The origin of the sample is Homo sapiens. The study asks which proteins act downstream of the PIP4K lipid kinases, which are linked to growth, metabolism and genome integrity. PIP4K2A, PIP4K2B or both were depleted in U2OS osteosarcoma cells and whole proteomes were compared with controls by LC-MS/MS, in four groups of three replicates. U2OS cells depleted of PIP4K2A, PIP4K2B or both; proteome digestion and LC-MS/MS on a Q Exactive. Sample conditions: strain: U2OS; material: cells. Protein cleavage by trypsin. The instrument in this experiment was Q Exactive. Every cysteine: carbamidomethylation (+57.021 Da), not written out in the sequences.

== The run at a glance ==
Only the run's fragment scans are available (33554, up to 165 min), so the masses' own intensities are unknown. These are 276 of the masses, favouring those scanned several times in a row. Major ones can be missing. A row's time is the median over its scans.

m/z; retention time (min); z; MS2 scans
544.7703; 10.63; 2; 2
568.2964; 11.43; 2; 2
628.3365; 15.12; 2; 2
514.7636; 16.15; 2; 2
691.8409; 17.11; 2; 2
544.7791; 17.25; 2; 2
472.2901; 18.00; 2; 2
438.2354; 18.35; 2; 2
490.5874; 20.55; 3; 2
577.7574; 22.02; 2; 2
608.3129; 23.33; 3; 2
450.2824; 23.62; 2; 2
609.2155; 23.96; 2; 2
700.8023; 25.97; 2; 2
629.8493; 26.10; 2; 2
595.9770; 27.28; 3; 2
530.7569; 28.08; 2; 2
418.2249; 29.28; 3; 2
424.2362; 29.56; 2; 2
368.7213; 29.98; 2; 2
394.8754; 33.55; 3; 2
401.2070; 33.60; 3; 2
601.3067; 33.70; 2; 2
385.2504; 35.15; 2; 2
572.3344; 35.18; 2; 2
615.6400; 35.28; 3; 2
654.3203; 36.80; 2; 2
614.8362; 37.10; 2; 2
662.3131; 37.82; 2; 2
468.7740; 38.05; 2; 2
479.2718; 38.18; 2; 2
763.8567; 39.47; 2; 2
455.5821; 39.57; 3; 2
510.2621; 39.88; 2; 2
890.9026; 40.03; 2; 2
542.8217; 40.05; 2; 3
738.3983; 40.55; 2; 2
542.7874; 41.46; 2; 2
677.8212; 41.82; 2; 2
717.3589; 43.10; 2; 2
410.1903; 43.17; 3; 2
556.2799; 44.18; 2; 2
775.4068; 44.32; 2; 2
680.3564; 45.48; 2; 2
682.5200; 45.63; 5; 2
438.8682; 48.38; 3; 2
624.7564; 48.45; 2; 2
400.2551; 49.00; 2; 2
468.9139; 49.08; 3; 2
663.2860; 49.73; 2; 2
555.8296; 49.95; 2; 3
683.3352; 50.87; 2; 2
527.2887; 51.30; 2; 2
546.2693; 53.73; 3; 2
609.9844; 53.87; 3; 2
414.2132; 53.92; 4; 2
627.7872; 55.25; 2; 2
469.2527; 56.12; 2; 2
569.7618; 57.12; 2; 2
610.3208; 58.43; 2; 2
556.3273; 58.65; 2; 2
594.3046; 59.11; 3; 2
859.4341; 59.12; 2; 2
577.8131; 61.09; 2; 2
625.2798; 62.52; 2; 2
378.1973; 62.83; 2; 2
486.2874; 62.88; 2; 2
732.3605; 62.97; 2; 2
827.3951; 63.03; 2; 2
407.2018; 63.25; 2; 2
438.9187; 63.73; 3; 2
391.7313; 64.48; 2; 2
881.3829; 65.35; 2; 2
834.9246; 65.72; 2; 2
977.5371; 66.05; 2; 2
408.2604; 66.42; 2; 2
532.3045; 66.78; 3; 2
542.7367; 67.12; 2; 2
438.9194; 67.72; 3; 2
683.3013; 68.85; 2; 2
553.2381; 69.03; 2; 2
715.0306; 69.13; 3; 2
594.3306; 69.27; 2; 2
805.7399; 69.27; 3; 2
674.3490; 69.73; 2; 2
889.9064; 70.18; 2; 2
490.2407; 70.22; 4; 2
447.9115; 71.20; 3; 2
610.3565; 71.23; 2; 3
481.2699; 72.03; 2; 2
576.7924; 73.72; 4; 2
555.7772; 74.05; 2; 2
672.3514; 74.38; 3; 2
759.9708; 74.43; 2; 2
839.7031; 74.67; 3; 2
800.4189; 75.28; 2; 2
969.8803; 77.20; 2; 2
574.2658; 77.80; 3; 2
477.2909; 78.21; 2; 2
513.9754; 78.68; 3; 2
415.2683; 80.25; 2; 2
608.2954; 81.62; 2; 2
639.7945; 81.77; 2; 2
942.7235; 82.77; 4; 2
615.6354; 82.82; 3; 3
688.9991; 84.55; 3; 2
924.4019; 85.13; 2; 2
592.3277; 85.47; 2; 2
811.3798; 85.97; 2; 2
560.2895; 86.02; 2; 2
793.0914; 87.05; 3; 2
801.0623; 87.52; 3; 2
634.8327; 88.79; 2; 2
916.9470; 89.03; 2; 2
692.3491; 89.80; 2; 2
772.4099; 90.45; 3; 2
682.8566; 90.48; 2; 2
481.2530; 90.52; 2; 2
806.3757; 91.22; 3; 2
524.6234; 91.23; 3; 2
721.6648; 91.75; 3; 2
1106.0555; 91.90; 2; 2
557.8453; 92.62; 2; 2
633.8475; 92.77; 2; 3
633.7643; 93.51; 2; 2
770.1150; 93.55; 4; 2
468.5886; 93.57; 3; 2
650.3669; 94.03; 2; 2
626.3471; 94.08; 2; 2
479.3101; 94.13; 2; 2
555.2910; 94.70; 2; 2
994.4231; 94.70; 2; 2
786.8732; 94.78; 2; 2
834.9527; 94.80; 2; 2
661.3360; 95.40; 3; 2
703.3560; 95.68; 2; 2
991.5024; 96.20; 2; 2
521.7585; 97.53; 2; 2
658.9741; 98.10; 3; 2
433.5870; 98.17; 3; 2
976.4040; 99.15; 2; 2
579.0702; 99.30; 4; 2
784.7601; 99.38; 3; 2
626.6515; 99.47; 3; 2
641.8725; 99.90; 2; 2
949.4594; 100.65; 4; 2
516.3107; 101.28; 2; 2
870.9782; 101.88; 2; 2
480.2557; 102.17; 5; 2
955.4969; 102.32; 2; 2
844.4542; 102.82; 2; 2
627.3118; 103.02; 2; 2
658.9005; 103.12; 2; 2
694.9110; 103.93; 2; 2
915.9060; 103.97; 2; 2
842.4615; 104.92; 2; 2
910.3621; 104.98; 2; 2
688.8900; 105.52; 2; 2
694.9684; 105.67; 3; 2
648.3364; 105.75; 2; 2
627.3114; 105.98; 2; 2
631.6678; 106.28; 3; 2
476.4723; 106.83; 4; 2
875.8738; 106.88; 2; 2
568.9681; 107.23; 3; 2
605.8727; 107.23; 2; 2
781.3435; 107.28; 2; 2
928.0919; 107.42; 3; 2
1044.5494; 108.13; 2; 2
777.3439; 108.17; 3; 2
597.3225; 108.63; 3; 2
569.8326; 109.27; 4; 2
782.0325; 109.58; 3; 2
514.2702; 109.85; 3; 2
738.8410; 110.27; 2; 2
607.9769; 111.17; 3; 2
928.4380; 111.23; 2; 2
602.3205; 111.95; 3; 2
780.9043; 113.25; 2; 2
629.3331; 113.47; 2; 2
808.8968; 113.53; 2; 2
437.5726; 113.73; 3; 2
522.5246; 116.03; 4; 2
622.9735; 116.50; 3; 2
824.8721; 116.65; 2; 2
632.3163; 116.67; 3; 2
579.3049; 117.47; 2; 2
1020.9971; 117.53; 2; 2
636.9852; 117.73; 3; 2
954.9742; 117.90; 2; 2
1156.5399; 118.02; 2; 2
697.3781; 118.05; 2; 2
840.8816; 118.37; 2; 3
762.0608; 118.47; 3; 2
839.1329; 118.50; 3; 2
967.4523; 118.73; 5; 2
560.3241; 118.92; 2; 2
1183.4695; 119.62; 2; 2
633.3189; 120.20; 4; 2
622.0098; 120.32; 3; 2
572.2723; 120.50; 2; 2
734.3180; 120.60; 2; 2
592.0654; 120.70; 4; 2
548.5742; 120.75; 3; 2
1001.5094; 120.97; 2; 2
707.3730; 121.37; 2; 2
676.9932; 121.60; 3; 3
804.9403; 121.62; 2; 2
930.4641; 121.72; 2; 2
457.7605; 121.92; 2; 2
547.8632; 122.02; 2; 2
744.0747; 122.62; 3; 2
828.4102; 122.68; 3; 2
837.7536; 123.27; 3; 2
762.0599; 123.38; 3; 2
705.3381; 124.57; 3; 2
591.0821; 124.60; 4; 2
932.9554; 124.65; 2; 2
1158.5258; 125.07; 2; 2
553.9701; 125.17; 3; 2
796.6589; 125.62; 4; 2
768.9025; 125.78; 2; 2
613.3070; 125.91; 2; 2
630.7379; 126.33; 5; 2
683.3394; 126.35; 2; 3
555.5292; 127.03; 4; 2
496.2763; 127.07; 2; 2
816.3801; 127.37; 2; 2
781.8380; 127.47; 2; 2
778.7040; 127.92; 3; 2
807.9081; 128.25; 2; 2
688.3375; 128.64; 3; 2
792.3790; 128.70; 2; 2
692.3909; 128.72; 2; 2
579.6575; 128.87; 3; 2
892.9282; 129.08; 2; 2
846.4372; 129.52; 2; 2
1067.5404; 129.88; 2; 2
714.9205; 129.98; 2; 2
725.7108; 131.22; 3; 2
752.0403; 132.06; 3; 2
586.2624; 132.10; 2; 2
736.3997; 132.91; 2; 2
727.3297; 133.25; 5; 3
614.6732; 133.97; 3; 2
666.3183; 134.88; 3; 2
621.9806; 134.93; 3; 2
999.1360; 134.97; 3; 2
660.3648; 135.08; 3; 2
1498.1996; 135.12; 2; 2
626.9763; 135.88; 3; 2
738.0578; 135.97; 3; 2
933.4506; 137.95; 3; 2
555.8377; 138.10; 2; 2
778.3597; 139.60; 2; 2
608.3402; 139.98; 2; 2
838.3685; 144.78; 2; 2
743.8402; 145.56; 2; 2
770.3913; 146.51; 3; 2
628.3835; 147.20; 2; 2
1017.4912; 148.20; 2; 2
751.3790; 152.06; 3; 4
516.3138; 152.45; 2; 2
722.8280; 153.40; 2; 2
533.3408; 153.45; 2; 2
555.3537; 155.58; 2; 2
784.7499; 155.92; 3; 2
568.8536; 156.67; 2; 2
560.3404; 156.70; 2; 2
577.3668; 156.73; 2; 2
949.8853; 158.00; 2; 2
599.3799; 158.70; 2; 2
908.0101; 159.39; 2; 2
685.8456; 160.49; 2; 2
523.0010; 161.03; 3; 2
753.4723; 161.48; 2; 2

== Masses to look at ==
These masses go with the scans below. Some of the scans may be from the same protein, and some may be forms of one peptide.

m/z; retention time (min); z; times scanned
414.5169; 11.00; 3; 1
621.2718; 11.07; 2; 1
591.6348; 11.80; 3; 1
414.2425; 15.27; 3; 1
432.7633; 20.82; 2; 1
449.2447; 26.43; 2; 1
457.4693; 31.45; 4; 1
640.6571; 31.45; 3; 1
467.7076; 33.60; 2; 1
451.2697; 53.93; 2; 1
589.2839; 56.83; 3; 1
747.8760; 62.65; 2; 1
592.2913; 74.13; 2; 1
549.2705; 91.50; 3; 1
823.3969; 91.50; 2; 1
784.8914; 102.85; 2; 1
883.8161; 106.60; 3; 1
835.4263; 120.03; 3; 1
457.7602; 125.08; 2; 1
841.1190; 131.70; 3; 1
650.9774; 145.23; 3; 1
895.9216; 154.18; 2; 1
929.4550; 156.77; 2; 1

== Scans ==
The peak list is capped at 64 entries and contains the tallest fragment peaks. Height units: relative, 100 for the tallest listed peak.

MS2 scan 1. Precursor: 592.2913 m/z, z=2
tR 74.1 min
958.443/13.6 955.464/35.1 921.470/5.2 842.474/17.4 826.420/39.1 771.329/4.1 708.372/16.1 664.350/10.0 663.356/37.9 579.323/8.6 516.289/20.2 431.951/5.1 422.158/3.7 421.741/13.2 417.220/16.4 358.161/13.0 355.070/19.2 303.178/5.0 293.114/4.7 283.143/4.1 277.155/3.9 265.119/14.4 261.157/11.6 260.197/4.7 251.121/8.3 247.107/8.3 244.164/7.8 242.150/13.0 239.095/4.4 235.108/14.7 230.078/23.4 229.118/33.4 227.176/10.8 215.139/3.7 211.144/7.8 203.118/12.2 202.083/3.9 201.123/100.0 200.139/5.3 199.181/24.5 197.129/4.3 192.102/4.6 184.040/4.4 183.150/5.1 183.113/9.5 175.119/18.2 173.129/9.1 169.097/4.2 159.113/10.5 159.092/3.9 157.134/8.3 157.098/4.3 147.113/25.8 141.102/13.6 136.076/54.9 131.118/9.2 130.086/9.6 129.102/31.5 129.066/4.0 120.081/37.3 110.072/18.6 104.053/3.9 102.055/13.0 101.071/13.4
Annotated peaks: 101.071 [imm(Q)] | 102.055 [imm(E)] | 120.081 [imm(F)] | 136.076 [imm(Y)] | 175.119 [y1] | 201.123 [a2] | 229.118 [b2] | 265.119 [int EY-CO] | 293.114 [int EY] | 303.178 [y2] | 358.161 [b3] | 417.220 [y3] | 516.289 [y4] | 663.356 [y5] | 826.420 [y6] | 955.464 [y7]
First choice: DIEYFVNQR
Certainty: 0.99

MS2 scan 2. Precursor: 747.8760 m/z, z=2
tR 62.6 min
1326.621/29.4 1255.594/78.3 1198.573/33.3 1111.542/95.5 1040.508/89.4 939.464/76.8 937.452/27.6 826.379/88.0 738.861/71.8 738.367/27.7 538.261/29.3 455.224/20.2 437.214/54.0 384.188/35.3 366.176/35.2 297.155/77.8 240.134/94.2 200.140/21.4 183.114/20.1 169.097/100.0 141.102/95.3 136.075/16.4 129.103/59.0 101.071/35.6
Annotated peaks: 101.071 [imm(Q)] | 141.102 [a2] | 169.097 [b2] | 240.134 [int AAP] | 297.155 [b3] | 366.176 [b4-H2O] | 384.188 [b4] | 437.214 [b5-H2O] | 455.224 [b5] | 738.861 [p-H2O^2] | 826.379 [y9-H2O] | 1040.508 [y11] | 1111.542 [y12] | 1198.573 [y13]
First choice: APQSAVPADTAAAPEV
Certainty: 0.45
Alternatives: none of these (0.55)

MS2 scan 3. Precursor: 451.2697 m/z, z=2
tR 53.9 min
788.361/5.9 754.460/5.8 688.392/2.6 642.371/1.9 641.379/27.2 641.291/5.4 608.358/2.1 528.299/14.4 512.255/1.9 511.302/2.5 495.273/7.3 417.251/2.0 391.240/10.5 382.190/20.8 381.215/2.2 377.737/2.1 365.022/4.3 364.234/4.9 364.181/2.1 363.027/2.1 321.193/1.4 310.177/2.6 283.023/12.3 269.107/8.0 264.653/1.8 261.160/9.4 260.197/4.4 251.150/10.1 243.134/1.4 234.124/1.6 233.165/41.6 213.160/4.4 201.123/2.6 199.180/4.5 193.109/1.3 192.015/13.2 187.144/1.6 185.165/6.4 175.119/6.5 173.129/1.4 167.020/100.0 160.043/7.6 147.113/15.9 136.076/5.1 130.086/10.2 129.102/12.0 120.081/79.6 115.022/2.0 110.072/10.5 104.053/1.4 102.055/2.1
Annotated peaks: 104.053 [imm(M)] | 110.072 [imm(H)] | 120.081 [imm(F)] | 129.102 [y1-H2O] | 130.086 [y1-NH3] | 147.113 [y1] | 233.165 [a2] | 251.150 [int LH] | 260.197 [y2] | 261.160 [b2] | 264.653 [y4^2] | 269.107 [int HM] | 321.193 [y5^2] | 364.234 [int LLH] | 377.737 [y6^2] | 382.190 [int LHM] | 391.240 [y3] | 495.273 [int LLHM] | 511.302 [b4] | 528.299 [y4] | 641.379 [y5] | 754.460 [y6]
First choice: FLLHMLK
Certainty: 0.99

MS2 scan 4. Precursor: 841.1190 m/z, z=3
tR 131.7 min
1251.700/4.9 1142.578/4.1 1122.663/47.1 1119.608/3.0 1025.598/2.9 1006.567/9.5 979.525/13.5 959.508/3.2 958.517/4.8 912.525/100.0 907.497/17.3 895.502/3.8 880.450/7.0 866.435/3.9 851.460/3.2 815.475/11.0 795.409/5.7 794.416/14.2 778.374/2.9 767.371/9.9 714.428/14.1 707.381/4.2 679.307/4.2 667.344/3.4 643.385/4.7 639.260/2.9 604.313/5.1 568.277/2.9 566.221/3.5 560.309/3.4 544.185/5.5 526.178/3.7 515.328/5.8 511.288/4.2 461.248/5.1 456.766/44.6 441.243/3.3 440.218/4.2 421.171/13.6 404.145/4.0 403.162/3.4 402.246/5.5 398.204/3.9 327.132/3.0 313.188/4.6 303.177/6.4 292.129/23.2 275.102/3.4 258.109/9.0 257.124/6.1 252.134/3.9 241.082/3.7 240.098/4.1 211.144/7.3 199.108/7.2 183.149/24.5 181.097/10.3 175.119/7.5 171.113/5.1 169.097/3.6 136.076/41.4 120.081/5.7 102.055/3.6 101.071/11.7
Annotated peaks: 101.071 [imm(Q)] | 102.055 [imm(E)] | 136.076 [imm(Y)] | 171.113 [int PT-CO] | 175.119 [y1] | 181.097 [int PT-H2O] | 183.149 [int PI-CO] | 199.108 [int PT] | 211.144 [int PI] | 240.098 [int QE-H2O] | 257.124 [int QQ] | 258.109 [int QE] | 292.129 [int QY] | 303.177 [y2] | 313.188 [b3] | 327.132 [int YY] | 398.204 [int PTAQ] | 402.246 [y3] | 403.162 [int YQE-H2O] | 421.171 [int YQE] | 440.218 [int YYL] | 441.243 [b4] | 456.766 [y8^2] | 511.288 [int PTAQL] | 515.328 [y4] | 568.277 [int QYYL] | 604.313 [b5] | 643.385 [y5] | 714.428 [y6] | 767.371 [b6] | 815.475 [y7] | 880.450 [b7] | 895.502 [y8-NH3] | 912.525 [y8] | 959.508 [y16^2] | 979.525 [b8] | 1025.598 [y9] | 1122.663 [y10] | 1142.578 [b9] | 1251.700 [y11]
First choice: LAQQYYLVYQEPIPTAQLVQR
Certainty: 0.99

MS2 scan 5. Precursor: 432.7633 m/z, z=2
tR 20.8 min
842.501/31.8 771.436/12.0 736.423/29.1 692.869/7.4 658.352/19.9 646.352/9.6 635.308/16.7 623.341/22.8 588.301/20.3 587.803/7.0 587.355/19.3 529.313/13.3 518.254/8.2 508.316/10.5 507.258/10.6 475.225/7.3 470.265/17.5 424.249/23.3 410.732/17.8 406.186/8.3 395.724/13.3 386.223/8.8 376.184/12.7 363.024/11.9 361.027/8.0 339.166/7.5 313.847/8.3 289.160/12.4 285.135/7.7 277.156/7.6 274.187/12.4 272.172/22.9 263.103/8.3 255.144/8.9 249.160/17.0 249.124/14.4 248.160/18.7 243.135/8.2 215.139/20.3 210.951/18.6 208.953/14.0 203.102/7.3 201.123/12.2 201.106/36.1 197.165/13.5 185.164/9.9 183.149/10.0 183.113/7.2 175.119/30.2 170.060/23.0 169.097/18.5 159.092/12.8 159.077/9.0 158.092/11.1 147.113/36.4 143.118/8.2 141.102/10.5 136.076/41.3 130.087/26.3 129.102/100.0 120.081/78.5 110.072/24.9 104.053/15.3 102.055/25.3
Annotated peaks: 120.081 [imm(F)] | 129.102 [y1-H2O] | 130.087 [y1-NH3] | 147.113 [y1] | 248.160 [y2] | 376.184 [int IDF] | 424.249 [p-NH3^2] | 508.316 [y4] | 623.341 [y5] | 736.423 [y6]
First choice: KIDFLTK
Certainty: 0.99

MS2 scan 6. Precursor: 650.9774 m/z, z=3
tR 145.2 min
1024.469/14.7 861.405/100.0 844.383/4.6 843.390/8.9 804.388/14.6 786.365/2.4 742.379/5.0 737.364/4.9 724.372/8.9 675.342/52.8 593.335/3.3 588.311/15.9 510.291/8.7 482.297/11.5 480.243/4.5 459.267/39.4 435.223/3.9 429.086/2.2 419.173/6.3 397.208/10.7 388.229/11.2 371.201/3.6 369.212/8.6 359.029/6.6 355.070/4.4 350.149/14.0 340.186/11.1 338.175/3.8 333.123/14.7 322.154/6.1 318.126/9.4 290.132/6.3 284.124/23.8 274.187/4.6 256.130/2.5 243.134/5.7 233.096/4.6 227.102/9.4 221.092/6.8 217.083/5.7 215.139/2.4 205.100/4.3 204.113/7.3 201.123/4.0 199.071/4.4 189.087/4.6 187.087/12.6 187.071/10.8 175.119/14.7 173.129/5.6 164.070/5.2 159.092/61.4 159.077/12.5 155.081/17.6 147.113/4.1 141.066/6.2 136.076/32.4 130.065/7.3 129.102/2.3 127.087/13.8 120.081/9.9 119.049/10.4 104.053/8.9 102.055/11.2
Annotated peaks: 102.055 [imm(E)] | 104.053 [imm(M)] | 127.087 [a2] | 136.076 [imm(Y)] | 155.081 [b2] | 175.119 [y1] | 256.130 [a3] | 274.187 [y2] | 284.124 [b3] | 340.186 [int PEL] | 369.212 [a4] | 371.201 [y3-NH3] | 388.229 [y3] | 397.208 [b4] | 482.297 [a5] | 510.291 [b5] | 843.390 [y7-H2O] | 844.383 [y7-NH3] | 861.405 [y7]
First choice: GPELINM[Oxidation]YVGQSEENVR
Certainty: 0.95

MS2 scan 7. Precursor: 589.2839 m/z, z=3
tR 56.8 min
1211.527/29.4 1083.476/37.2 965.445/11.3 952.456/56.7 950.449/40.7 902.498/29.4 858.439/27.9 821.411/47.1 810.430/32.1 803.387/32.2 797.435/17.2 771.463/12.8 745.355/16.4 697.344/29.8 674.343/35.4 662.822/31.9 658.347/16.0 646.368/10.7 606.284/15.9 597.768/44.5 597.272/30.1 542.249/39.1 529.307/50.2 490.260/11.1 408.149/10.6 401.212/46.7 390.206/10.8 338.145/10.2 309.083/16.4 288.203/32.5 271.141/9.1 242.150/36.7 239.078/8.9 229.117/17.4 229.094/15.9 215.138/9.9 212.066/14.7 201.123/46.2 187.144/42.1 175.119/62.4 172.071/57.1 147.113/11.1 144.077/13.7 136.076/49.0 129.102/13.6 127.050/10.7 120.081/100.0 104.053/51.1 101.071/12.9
Annotated peaks: 101.071 [imm(Q)] | 104.053 [imm(M)] | 136.076 [imm(Y)] | 144.077 [a2] | 172.071 [b2] | 175.119 [y1] | 212.066 [b3-NH3] | 229.094 [b3] | 242.150 [int LQ] | 271.141 [int GNV] | 401.212 [y3] | 529.307 [y4] | 542.249 [y8^2] | 597.272 [y9-H2O^2] | 597.768 [y9-NH3^2] | 606.284 [y9^2] | 658.347 [y5] | 662.822 [y10^2] | 821.411 [y6] | 952.456 [y7] | 1083.476 [y8]
First choice: NGGNVLQMMYEKPER
Certainty: 0.99

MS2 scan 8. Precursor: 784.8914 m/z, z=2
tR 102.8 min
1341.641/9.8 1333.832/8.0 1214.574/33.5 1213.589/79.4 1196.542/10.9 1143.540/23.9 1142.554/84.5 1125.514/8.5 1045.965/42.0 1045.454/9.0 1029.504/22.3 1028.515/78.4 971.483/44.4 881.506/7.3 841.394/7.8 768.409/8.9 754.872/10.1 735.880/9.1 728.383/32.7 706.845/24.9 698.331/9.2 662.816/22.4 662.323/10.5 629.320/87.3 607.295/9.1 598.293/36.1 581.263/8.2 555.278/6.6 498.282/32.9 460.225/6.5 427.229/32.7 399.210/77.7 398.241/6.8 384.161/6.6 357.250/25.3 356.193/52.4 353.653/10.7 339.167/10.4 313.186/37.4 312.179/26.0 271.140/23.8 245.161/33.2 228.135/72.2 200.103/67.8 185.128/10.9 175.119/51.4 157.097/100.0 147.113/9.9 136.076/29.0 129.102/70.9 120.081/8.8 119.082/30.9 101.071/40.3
Annotated peaks: 101.071 [imm(Q)] | 129.102 [a1] | 157.097 [b1] | 175.119 [y1] | 200.103 [int AQ] | 228.135 [b2] | 271.140 [int AQA] | 312.179 [y2] | 339.167 [b3-NH3] | 356.193 [b3] | 399.210 [y3] | 427.229 [b4] | 498.282 [y4] | 581.263 [b6-NH3] | 598.293 [b6] | 607.295 [y11^2] | 629.320 [y5] | 662.323 [y12-H2O^2] | 662.816 [y12-NH3^2] | 698.331 [y13-NH3^2] | 706.845 [y13^2] | 728.383 [y6] | 841.394 [b8] | 971.483 [y8] | 1028.515 [y9] | 1125.514 [y10-NH3] | 1142.554 [y10] | 1213.589 [y11] | 1341.641 [y12]
First choice: [Carbamyl]-LAQANGWGVMVSHR
Certainty: 0.90

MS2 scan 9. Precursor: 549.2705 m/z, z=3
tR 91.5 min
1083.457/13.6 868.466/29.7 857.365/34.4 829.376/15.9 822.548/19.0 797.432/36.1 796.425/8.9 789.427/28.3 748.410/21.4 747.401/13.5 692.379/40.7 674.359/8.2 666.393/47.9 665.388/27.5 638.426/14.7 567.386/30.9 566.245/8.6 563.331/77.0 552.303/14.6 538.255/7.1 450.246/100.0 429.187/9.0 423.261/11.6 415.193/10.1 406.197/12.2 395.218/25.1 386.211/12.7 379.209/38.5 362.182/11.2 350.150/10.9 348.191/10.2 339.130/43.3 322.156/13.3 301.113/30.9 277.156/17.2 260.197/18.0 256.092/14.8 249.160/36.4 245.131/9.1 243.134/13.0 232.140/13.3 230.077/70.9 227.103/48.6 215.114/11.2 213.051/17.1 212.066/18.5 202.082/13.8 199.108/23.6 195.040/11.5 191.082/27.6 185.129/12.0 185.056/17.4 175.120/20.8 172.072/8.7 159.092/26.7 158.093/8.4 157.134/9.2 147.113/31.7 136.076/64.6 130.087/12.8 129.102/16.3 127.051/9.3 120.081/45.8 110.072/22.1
Annotated peaks: 110.072 [imm(H)] | 120.081 [imm(F)] | 158.093 [y1-NH3] | 159.092 [imm(W)] | 172.072 [b2] | 175.120 [y1] | 215.114 [y2-NH3] | 232.140 [y2] | 362.182 [y3-NH3] | 379.209 [y3] | 386.211 [y7-H2O^2] | 395.218 [y7^2] | 429.187 [b4] | 450.246 [y4] | 538.255 [a5] | 563.331 [y5] | 566.245 [b5] | 674.359 [y6-H2O] | 692.379 [y6] | 789.427 [y7] | 829.376 [a8] | 857.365 [b8] | 1083.457 [b10]
First choice: GNWAHSGFPEIAFGR
Certainty: 0.90
Likely interfering peptide: DNAMLEYLK/2 at m/z 548.77, with 147.113 [y1] | 230.077 [b2] | 260.197 [y2] | 301.113 [b3] | 423.261 [y3] | 552.303 [y4] | 665.388 [y5] | 796.425 [y6]

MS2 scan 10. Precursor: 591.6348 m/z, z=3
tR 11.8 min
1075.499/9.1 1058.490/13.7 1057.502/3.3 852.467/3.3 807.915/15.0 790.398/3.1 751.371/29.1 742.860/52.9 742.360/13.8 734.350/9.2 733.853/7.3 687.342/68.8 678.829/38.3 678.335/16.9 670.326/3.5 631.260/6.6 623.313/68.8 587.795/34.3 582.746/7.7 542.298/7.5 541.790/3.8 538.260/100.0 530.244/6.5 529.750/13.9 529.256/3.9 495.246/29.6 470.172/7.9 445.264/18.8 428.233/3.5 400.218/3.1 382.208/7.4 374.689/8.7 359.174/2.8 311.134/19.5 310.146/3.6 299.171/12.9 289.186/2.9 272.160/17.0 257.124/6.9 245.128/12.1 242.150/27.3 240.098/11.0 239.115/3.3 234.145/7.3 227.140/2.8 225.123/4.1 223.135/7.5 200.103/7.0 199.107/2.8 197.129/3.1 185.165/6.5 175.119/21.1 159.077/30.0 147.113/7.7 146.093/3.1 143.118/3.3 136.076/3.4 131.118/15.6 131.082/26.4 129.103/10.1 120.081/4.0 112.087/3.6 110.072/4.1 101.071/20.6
Annotated peaks: 101.071 [imm(Q)] | 112.087 [imm(R-NH3)] | 131.082 [a2] | 159.077 [b2] | 175.119 [y1] | 197.129 [int VP] | 199.107 [int PT] | 200.103 [int QA] | 223.135 [y3^2] | 242.150 [int LQ] | 257.124 [int QQ] | 272.160 [b3] | 299.171 [int QAV] | 374.689 [y6^2] | 382.208 [b4-H2O] | 400.218 [b4] | 428.233 [y3-NH3] | 445.264 [y3] | 529.256 [y9-H2O^2] | 529.750 [y9-NH3^2] | 538.260 [y9^2] | 587.795 [y10^2] | 623.313 [y11^2] | 631.260 [int PTESTD] | 678.335 [y12-H2O^2] | 678.829 [y12-NH3^2] | 687.342 [y12^2] | 742.360 [y13-H2O^2] | 742.860 [y13-NH3^2] | 751.371 [y13^2] | 807.915 [y14^2] | 1057.502 [y9-H2O] | 1058.490 [y9-NH3]
First choice: SALQQAVPTESTDNRR
Certainty: 0.99

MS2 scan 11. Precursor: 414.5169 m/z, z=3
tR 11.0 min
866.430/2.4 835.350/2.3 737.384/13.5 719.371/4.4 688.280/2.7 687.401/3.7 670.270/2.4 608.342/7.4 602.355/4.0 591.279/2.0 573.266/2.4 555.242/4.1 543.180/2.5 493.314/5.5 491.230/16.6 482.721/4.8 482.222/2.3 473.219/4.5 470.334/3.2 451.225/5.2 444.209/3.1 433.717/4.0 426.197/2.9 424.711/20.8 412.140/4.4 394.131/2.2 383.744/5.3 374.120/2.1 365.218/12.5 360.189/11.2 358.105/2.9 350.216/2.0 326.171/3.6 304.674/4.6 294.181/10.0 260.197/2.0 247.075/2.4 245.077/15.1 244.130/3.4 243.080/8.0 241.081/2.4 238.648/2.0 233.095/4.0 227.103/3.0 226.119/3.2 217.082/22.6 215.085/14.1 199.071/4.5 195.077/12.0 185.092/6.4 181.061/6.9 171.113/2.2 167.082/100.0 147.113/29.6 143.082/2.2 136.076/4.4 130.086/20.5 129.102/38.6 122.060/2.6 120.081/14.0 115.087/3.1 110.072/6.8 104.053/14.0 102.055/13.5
Annotated peaks: 102.055 [a1] | 104.053 [imm(M)] | 120.081 [imm(F)] | 129.102 [y1-H2O] | 130.086 [y1-NH3] | 147.113 [y1] | 217.082 [int DE-CO] | 233.095 [a2] | 238.648 [y4-NH3^2] | 243.080 [b2-H2O] | 244.130 [int DK] | 245.077 [int DE] | 247.075 [int MD] | 294.181 [y2] | 304.674 [y5^2] | 358.105 [b3-H2O] | 360.189 [y6-H2O^2] | 365.218 [y3] | 374.120 [int DEE] | 424.711 [y7-H2O^2] | 433.717 [y7^2] | 444.209 [int EDKA] | 482.222 [y8-H2O^2] | 482.721 [y8-NH3^2] | 491.230 [y8^2] | 493.314 [y4] | 608.342 [y5] | 719.371 [y6-H2O] | 737.384 [y6] | 866.430 [y7]
First choice: EMDEEDKAFK
Certainty: 0.99

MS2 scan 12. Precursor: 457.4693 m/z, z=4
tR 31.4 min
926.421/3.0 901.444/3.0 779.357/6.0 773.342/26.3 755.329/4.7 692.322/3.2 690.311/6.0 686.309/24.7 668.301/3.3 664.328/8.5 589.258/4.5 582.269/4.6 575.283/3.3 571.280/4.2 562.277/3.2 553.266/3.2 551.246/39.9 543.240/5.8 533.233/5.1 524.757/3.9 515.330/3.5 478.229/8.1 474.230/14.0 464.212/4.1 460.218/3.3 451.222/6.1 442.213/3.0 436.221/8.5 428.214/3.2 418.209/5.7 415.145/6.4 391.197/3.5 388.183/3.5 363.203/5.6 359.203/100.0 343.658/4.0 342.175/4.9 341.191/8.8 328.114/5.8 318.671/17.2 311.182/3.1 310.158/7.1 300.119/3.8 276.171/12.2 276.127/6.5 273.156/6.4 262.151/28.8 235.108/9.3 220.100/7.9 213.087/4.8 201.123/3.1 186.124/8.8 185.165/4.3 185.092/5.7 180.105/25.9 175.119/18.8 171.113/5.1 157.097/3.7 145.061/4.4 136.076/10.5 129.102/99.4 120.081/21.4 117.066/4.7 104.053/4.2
Annotated peaks: 117.066 [a2] | 120.081 [imm(F)] | 136.076 [imm(Y)] | 145.061 [b2] | 157.097 [int SP-CO] | 175.119 [y1] | 180.105 [y3^2] | 185.092 [int SP] | 186.124 [int GK] | 213.087 [int PD] | 262.151 [y2] | 273.156 [b3] | 276.127 [b5^2] | 276.171 [int FK] | 300.119 [int SPD] | 328.114 [int PDD] | 341.191 [y3-H2O] | 342.175 [y3-NH3] | 343.658 [y6^2] | 359.203 [y3] | 363.203 [int FKS] | 391.197 [int DFK] | 415.145 [int SPDD] | 418.209 [b4-H2O] | 428.214 [int KSPD] | 436.221 [b4] | 442.213 [y8-H2O^2] | 451.222 [y8^2] | 464.212 [int GKYD] | 474.230 [y4] | 478.229 [int DFKS] | 524.757 [y9^2] | 533.233 [b5-H2O] | 551.246 [b5] | 562.277 [b10-H2O^2] | 571.280 [b10^2] | 582.269 [y10^2] | 589.258 [y5] | 664.328 [b6] | 668.301 [y6-H2O] | 686.309 [y6] | 755.329 [y7-H2O] | 773.342 [y7] | 779.357 [b7] | 901.444 [y8] | 926.421 [b8]
First choice: SGKYDLDFKSPDDPSR
Certainty: 0.99

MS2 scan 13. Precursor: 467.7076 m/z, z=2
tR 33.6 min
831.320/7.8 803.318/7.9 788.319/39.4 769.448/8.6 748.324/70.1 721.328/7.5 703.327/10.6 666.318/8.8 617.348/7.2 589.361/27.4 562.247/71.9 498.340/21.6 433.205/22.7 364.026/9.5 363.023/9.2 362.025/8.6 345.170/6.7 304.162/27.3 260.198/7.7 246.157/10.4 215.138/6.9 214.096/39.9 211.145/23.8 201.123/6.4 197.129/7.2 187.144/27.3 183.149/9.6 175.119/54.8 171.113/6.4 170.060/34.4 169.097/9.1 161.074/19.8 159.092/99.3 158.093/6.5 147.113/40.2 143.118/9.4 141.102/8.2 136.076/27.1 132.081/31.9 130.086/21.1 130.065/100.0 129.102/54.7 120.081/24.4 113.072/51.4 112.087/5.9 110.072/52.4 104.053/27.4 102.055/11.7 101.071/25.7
Annotated peaks: -
First choice: no reliable match

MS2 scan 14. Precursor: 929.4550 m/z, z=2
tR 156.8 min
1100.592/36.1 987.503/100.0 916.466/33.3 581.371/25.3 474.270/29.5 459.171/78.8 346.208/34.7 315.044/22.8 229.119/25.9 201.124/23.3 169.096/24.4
Annotated peaks: 201.124 [y2-NH3] | 229.119 [int DI] | 346.208 [y4] | 459.171 [b4] | 474.270 [y6] | 916.466 [y10] | 987.503 [y11] | 1100.592 [y12]
First choice: DDIDLDALAAEIEGAGAAK
Certainty: 0.90

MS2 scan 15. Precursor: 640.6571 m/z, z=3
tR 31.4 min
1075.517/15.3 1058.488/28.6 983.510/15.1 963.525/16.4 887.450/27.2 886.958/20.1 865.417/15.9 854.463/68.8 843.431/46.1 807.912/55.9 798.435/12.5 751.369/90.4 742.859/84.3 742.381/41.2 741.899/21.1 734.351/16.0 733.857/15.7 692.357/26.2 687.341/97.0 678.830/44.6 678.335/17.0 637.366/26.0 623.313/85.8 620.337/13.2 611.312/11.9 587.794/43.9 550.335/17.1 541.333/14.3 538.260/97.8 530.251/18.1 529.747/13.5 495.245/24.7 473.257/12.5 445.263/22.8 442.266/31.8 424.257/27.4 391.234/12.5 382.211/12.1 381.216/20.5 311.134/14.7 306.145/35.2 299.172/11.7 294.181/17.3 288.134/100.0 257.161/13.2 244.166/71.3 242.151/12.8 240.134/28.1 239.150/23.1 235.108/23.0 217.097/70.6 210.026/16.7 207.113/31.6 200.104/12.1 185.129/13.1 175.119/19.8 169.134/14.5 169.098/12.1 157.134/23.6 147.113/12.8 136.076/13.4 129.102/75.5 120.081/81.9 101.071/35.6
Relative to scan 10, the neutral mass is about 147.07 Da heavier. Recurring here: that scan's y1, y3, y9^2, y10^2, y11^2, y12^2, y13^2 and y14^2. Moved by the same mass: scan 10's b2 to 306.145 (b3 here).
Annotated peaks: 101.071 [imm(Q)] | 120.081 [imm(F)] | 157.134 [int AL-CO] | 175.119 [y1] | 185.129 [int AL] | 200.104 [int QA] | 207.113 [a2] | 217.097 [b2-H2O] | 235.108 [b2] | 242.151 [int LQ] | 288.134 [b3-H2O] | 299.172 [int QAV] | 306.145 [b3] | 445.263 [y3] | 529.747 [y9-NH3^2] | 538.260 [y9^2] | 587.794 [y10^2] | 623.313 [y11^2] | 678.335 [y12-H2O^2] | 678.830 [y12-NH3^2] | 687.341 [y12^2] | 742.859 [y13-NH3^2] | 751.369 [y13^2] | 807.912 [y14^2] | 843.431 [y15^2] | 1058.488 [y9-NH3] | 1075.517 [y9]
First choice: FSALQQAVPTESTDNRR
Certainty: 0.99

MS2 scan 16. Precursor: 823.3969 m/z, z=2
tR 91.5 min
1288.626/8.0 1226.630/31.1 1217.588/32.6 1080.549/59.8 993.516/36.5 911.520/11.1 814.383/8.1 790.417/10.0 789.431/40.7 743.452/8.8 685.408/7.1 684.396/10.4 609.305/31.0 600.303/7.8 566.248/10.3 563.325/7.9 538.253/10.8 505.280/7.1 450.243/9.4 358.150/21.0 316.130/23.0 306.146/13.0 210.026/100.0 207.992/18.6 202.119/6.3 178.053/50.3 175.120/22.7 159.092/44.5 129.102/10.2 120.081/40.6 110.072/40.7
Same neutral mass as scan 9, at another charge and at about the same time. The peaks in common include scan 9's b5, y1, y4, y5 and y7.
Annotated peaks: 110.072 [imm(H)] | 120.081 [imm(F)] | 159.092 [imm(W)] | 175.120 [y1] | 358.150 [b3] | 450.243 [y4] | 538.253 [a5] | 563.325 [y5] | 566.248 [b5] | 600.303 [y11-H2O^2] | 609.305 [y11^2] | 789.431 [y7] | 814.383 [p-H2O^2] | 993.516 [y9] | 1080.549 [y10] | 1217.588 [y11] | 1288.626 [y12]
First choice: GNWAHSGFPEIAFGR
Certainty: 0.99

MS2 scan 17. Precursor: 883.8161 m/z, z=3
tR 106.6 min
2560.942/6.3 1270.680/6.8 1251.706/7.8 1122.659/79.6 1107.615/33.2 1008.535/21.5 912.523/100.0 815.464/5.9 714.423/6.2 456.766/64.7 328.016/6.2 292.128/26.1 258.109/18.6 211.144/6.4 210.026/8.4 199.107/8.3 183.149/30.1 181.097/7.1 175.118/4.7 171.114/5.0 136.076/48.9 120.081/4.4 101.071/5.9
Against scan 4, the neutral mass is about 128.09 Da heavier. Shared peaks include that scan's y1, y6, y7, y8, y8^2, y10 and y11. Moved by the same mass: scan 4's b8 to 1107.615 (b9 here), b9 to 1270.680 (b10 here).
Annotated peaks: 101.071 [imm(Q)] | 136.076 [imm(Y)] | 171.114 [int PT-CO] | 175.118 [y1] | 181.097 [int PT-H2O] | 183.149 [int PI-CO] | 199.107 [int PT] | 211.144 [int PI] | 258.109 [int QE] | 292.128 [int QY] | 456.766 [y8^2] | 714.423 [y6] | 815.464 [y7] | 912.523 [y8] | 1107.615 [b9] | 1122.659 [y10] | 1251.706 [y11] | 1270.680 [b10]
First choice: KLAQQYYLVYQEPIPTAQLVQR
Certainty: 0.90

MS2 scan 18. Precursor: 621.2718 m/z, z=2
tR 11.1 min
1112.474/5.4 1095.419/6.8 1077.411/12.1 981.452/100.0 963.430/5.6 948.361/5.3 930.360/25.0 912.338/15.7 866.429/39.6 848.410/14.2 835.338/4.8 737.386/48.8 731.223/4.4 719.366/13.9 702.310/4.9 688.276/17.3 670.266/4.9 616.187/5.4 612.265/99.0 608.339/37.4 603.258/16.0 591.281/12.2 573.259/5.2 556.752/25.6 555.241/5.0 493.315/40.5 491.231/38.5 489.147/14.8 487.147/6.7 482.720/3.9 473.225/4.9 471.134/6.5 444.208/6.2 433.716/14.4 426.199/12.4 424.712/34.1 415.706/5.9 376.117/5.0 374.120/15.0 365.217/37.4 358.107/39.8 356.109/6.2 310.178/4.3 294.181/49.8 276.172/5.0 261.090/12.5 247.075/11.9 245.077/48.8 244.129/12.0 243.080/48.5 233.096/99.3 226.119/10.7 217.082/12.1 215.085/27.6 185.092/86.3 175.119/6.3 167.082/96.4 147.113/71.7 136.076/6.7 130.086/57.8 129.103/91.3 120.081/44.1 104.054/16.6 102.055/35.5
Same neutral mass as scan 11, in a different charge state and at about the same time. Recurring here: scan 11's y2, y3, y4, y5, y6, y7, y7^2 and y8^2.
Annotated peaks: 102.055 [a1] | 104.054 [imm(M)] | 120.081 [imm(F)] | 129.103 [y1-H2O] | 130.086 [y1-NH3] | 147.113 [y1] | 217.082 [int DE-CO] | 233.096 [a2] | 243.080 [b2-H2O] | 244.129 [int DK] | 245.077 [int DE] | 247.075 [int MD] | 261.090 [b2] | 276.172 [y2-H2O] | 294.181 [y2] | 356.109 [int DEE-H2O] | 358.107 [b3-H2O] | 365.217 [y3] | 374.120 [int DEE] | 376.117 [b3] | 424.712 [y7-H2O^2] | 433.716 [y7^2] | 444.208 [int EDKA] | 482.720 [y8-NH3^2] | 487.147 [b4-H2O] | 489.147 [int DEED] | 491.231 [y8^2] | 493.315 [y4] | 556.752 [y9^2] | 608.339 [y5] | 612.265 [p-H2O^2] | 616.187 [b5-H2O] | 719.366 [y6-H2O] | 731.223 [b6-H2O] | 737.386 [y6] | 848.410 [y7-H2O] | 866.429 [y7] | 930.360 [b8-H2O] | 948.361 [b8] | 963.430 [y8-H2O] | 981.452 [y8] | 1077.411 [b9-H2O] | 1095.419 [b9] | 1112.474 [y9]
First choice: EMDEEDKAFK
Certainty: 0.99

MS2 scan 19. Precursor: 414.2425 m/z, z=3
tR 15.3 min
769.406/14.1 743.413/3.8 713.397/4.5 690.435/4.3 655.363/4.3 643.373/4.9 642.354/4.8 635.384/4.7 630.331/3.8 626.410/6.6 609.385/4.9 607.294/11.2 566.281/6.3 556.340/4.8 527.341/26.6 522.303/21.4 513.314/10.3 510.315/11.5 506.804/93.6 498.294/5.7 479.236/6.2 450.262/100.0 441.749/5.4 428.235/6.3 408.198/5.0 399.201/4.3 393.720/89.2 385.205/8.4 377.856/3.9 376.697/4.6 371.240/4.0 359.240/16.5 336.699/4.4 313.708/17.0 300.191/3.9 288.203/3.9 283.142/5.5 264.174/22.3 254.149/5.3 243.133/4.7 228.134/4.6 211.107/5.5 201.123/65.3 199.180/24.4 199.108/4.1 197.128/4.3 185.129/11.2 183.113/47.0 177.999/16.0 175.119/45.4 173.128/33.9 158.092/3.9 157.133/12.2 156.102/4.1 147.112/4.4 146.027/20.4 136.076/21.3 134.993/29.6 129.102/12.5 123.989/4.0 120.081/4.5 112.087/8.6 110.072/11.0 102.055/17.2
Annotated peaks: 102.055 [a1] | 112.087 [imm(R-NH3)] | 158.092 [y1-NH3] | 175.119 [y1] | 201.123 [a2] | 211.107 [b2-H2O] | 228.134 [int IN] | 336.699 [y5^2] | 385.205 [y6-NH3^2] | 393.720 [y6^2] | 428.235 [y3-NH3] | 441.749 [y7-NH3^2] | 450.262 [y7^2] | 498.294 [y8-NH3^2] | 506.804 [y8^2] | 556.340 [y9^2] | 655.363 [y5-NH3] | 769.406 [y6-NH3]
First choice: EVLINNINRR
Certainty: 0.99
Likely interfering peptide: GGGHVAQIYAIR/3 at m/z 414.56, with 288.203 [y2] | 359.240 [y3] | 408.198 [b5] | 479.236 [b6] | 522.303 [y4] | 607.294 [b7] | 635.384 [y5]

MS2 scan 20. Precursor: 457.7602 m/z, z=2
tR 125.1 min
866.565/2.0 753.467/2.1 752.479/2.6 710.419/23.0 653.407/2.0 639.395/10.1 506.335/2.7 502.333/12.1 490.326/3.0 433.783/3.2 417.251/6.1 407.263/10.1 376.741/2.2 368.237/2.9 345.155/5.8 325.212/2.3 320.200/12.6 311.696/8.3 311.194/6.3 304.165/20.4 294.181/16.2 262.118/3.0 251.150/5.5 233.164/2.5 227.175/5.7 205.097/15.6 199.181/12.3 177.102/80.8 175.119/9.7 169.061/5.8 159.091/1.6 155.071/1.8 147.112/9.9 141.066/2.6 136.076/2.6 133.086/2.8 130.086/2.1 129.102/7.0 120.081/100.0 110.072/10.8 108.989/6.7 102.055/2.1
Annotated peaks: 120.081 [imm(F)] | 129.102 [y1-H2O] | 130.086 [y1-NH3] | 147.112 [y1] | 177.102 [a2] | 205.097 [b2] | 262.118 [b3] | 294.181 [y2] | 304.165 [int GFV] | 407.263 [y3] | 417.251 [int GFVL] | 506.335 [y4] | 653.407 [y5] | 710.419 [y6]
First choice: GFGFVLFK
Certainty: 0.99

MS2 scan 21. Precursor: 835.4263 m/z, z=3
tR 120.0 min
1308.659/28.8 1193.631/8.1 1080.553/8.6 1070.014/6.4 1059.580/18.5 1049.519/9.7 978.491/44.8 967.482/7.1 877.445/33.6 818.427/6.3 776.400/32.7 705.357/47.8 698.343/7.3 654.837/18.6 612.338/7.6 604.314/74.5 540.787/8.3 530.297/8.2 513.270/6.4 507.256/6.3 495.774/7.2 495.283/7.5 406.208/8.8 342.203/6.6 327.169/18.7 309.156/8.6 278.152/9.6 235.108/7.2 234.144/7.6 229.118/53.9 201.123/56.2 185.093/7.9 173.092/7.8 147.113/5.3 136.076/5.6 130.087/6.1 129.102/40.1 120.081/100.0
Annotated peaks: 120.081 [imm(F)] | 129.102 [y1-H2O] | 130.087 [y1-NH3] | 147.113 [y1] | 173.092 [int AT] | 201.123 [a2] | 229.118 [b2] | 278.152 [y2] | 309.156 [int PTQ-H2O] | 327.169 [int PTQ] | 342.203 [b3] | 406.208 [y3] | 507.256 [y4] | 513.270 [b5] | 540.787 [b10^2] | 604.314 [y5] | 612.338 [b6] | 654.837 [b12^2] | 705.357 [y6] | 776.400 [y7] | 877.445 [y8] | 978.491 [y9] | 1049.519 [y10] | 1080.553 [b10] | 1193.631 [b11] | 1308.659 [b12]
First choice: DLLNGVKPQDIDFATTATPTQMK
Certainty: 0.99

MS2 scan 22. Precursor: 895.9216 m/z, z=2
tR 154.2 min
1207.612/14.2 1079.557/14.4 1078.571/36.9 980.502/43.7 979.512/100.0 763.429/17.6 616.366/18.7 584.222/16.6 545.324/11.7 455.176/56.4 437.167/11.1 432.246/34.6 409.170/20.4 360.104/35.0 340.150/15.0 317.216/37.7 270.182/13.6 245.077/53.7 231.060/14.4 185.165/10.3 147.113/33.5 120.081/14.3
Annotated peaks: 120.081 [imm(F)] | 147.113 [y1] | 231.060 [int DD] | 245.077 [int DE] | 317.216 [y3] | 340.150 [b3] | 360.104 [int DDE] | 432.246 [y4] | 437.167 [b4-H2O] | 455.176 [b4] | 545.324 [y5] | 584.222 [b5] | 616.366 [y6] | 763.429 [y7] | 979.512 [y9] | 1078.571 [y10] | 1207.612 [y11]
First choice: [Gln->pyro-Glu]-QLDDEEVSEFALDGLK
Certainty: 0.99

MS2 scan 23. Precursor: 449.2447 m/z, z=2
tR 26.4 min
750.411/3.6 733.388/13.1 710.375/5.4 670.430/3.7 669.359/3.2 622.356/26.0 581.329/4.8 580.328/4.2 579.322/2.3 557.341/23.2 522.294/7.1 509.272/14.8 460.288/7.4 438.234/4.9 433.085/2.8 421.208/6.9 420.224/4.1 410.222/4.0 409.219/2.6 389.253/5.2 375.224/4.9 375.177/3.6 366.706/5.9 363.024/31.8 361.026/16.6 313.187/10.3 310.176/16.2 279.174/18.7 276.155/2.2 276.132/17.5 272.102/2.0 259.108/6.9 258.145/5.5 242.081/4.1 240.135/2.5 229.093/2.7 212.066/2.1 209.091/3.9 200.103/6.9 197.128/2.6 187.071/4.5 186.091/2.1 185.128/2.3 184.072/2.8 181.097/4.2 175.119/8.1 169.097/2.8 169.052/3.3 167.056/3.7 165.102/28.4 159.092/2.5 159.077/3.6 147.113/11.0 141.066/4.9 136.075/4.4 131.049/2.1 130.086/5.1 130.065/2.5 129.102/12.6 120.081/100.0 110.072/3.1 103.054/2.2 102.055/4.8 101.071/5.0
Annotated peaks: 101.071 [imm(Q)] | 120.081 [imm(F)] | 129.102 [y1-H2O] | 130.086 [y1-NH3] | 136.075 [imm(Y)] | 147.113 [y1] | 185.128 [int IA] | 200.103 [int AQ] | 259.108 [b2-NH3] | 276.132 [b2] | 310.176 [y2] | 313.187 [int QIA] | 420.224 [y3-H2O] | 421.208 [y3-NH3] | 438.234 [y3] | 509.272 [y4] | 622.356 [y5] | 733.388 [y6-NH3] | 750.411 [y6]
First choice: FQIAQYK
Certainty: 0.99

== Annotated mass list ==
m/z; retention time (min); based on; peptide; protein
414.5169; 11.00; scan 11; EMDEEDKAFK; TMA7
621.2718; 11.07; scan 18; EMDEEDKAFK; TMA7
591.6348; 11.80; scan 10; SALQQAVPTESTDNRR; EIF4G1
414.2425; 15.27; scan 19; EVLINNINRR; EIF2S1
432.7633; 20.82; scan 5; KIDFLTK; PFDN5
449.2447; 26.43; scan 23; FQIAQYK; TK1
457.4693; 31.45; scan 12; SGKYDLDFKSPDDPSR; ENO1
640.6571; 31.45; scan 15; FSALQQAVPTESTDNRR; EIF4G1
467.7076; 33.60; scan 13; no label; -
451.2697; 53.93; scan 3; FLLHMLK; RPL17
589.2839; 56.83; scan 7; NGGNVLQMMYEKPER; DCK
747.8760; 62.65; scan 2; APQSAVPADTAAAPEV (only a guess); NFS1, if the peptide is right
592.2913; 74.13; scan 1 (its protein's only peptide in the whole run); DIEYFVNQR; PSTPIP2 (rests on one peptide)
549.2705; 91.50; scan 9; GNWAHSGFPEIAFGR; MSH6
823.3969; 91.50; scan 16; GNWAHSGFPEIAFGR; MSH6
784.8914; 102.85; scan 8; [Carbamyl]-LAQANGWGVMVSHR; ENO1
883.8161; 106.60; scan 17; KLAQQYYLVYQEPIPTAQLVQR; PSMA2
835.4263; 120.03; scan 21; DLLNGVKPQDIDFATTATPTQMK; TRNT1
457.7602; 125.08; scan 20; GFGFVLFK; HNRNPDL (or a close relative)
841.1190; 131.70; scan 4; LAQQYYLVYQEPIPTAQLVQR; PSMA2
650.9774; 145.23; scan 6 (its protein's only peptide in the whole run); GPELINM[Oxidation]YVGQSEENVR; PEX6 (rests on one peptide)
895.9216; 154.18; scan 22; [Gln->pyro-Glu]-QLDDEEVSEFALDGLK; GCN1
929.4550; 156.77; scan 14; DDIDLDALAAEIEGAGAAK; EIF5B

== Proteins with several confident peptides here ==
- Scans 4 and 17: 2 peptides of Proteasome subunit alpha type-2 (PSMA2, P25787). These scans cover residues 92-113 of its 234 residues.
- Scans 8 and 12: 2 peptides of Alpha-enolase (ENO1, P06733). These scans cover residues 254-269 and 359-372 of its 434 residues.
- Scans 10 and 15: 2 peptides of Eukaryotic translation initiation factor 4 gamma 1 (EIF4G1, Q04637). These scans cover residues 1123-1139 of its 1599 residues.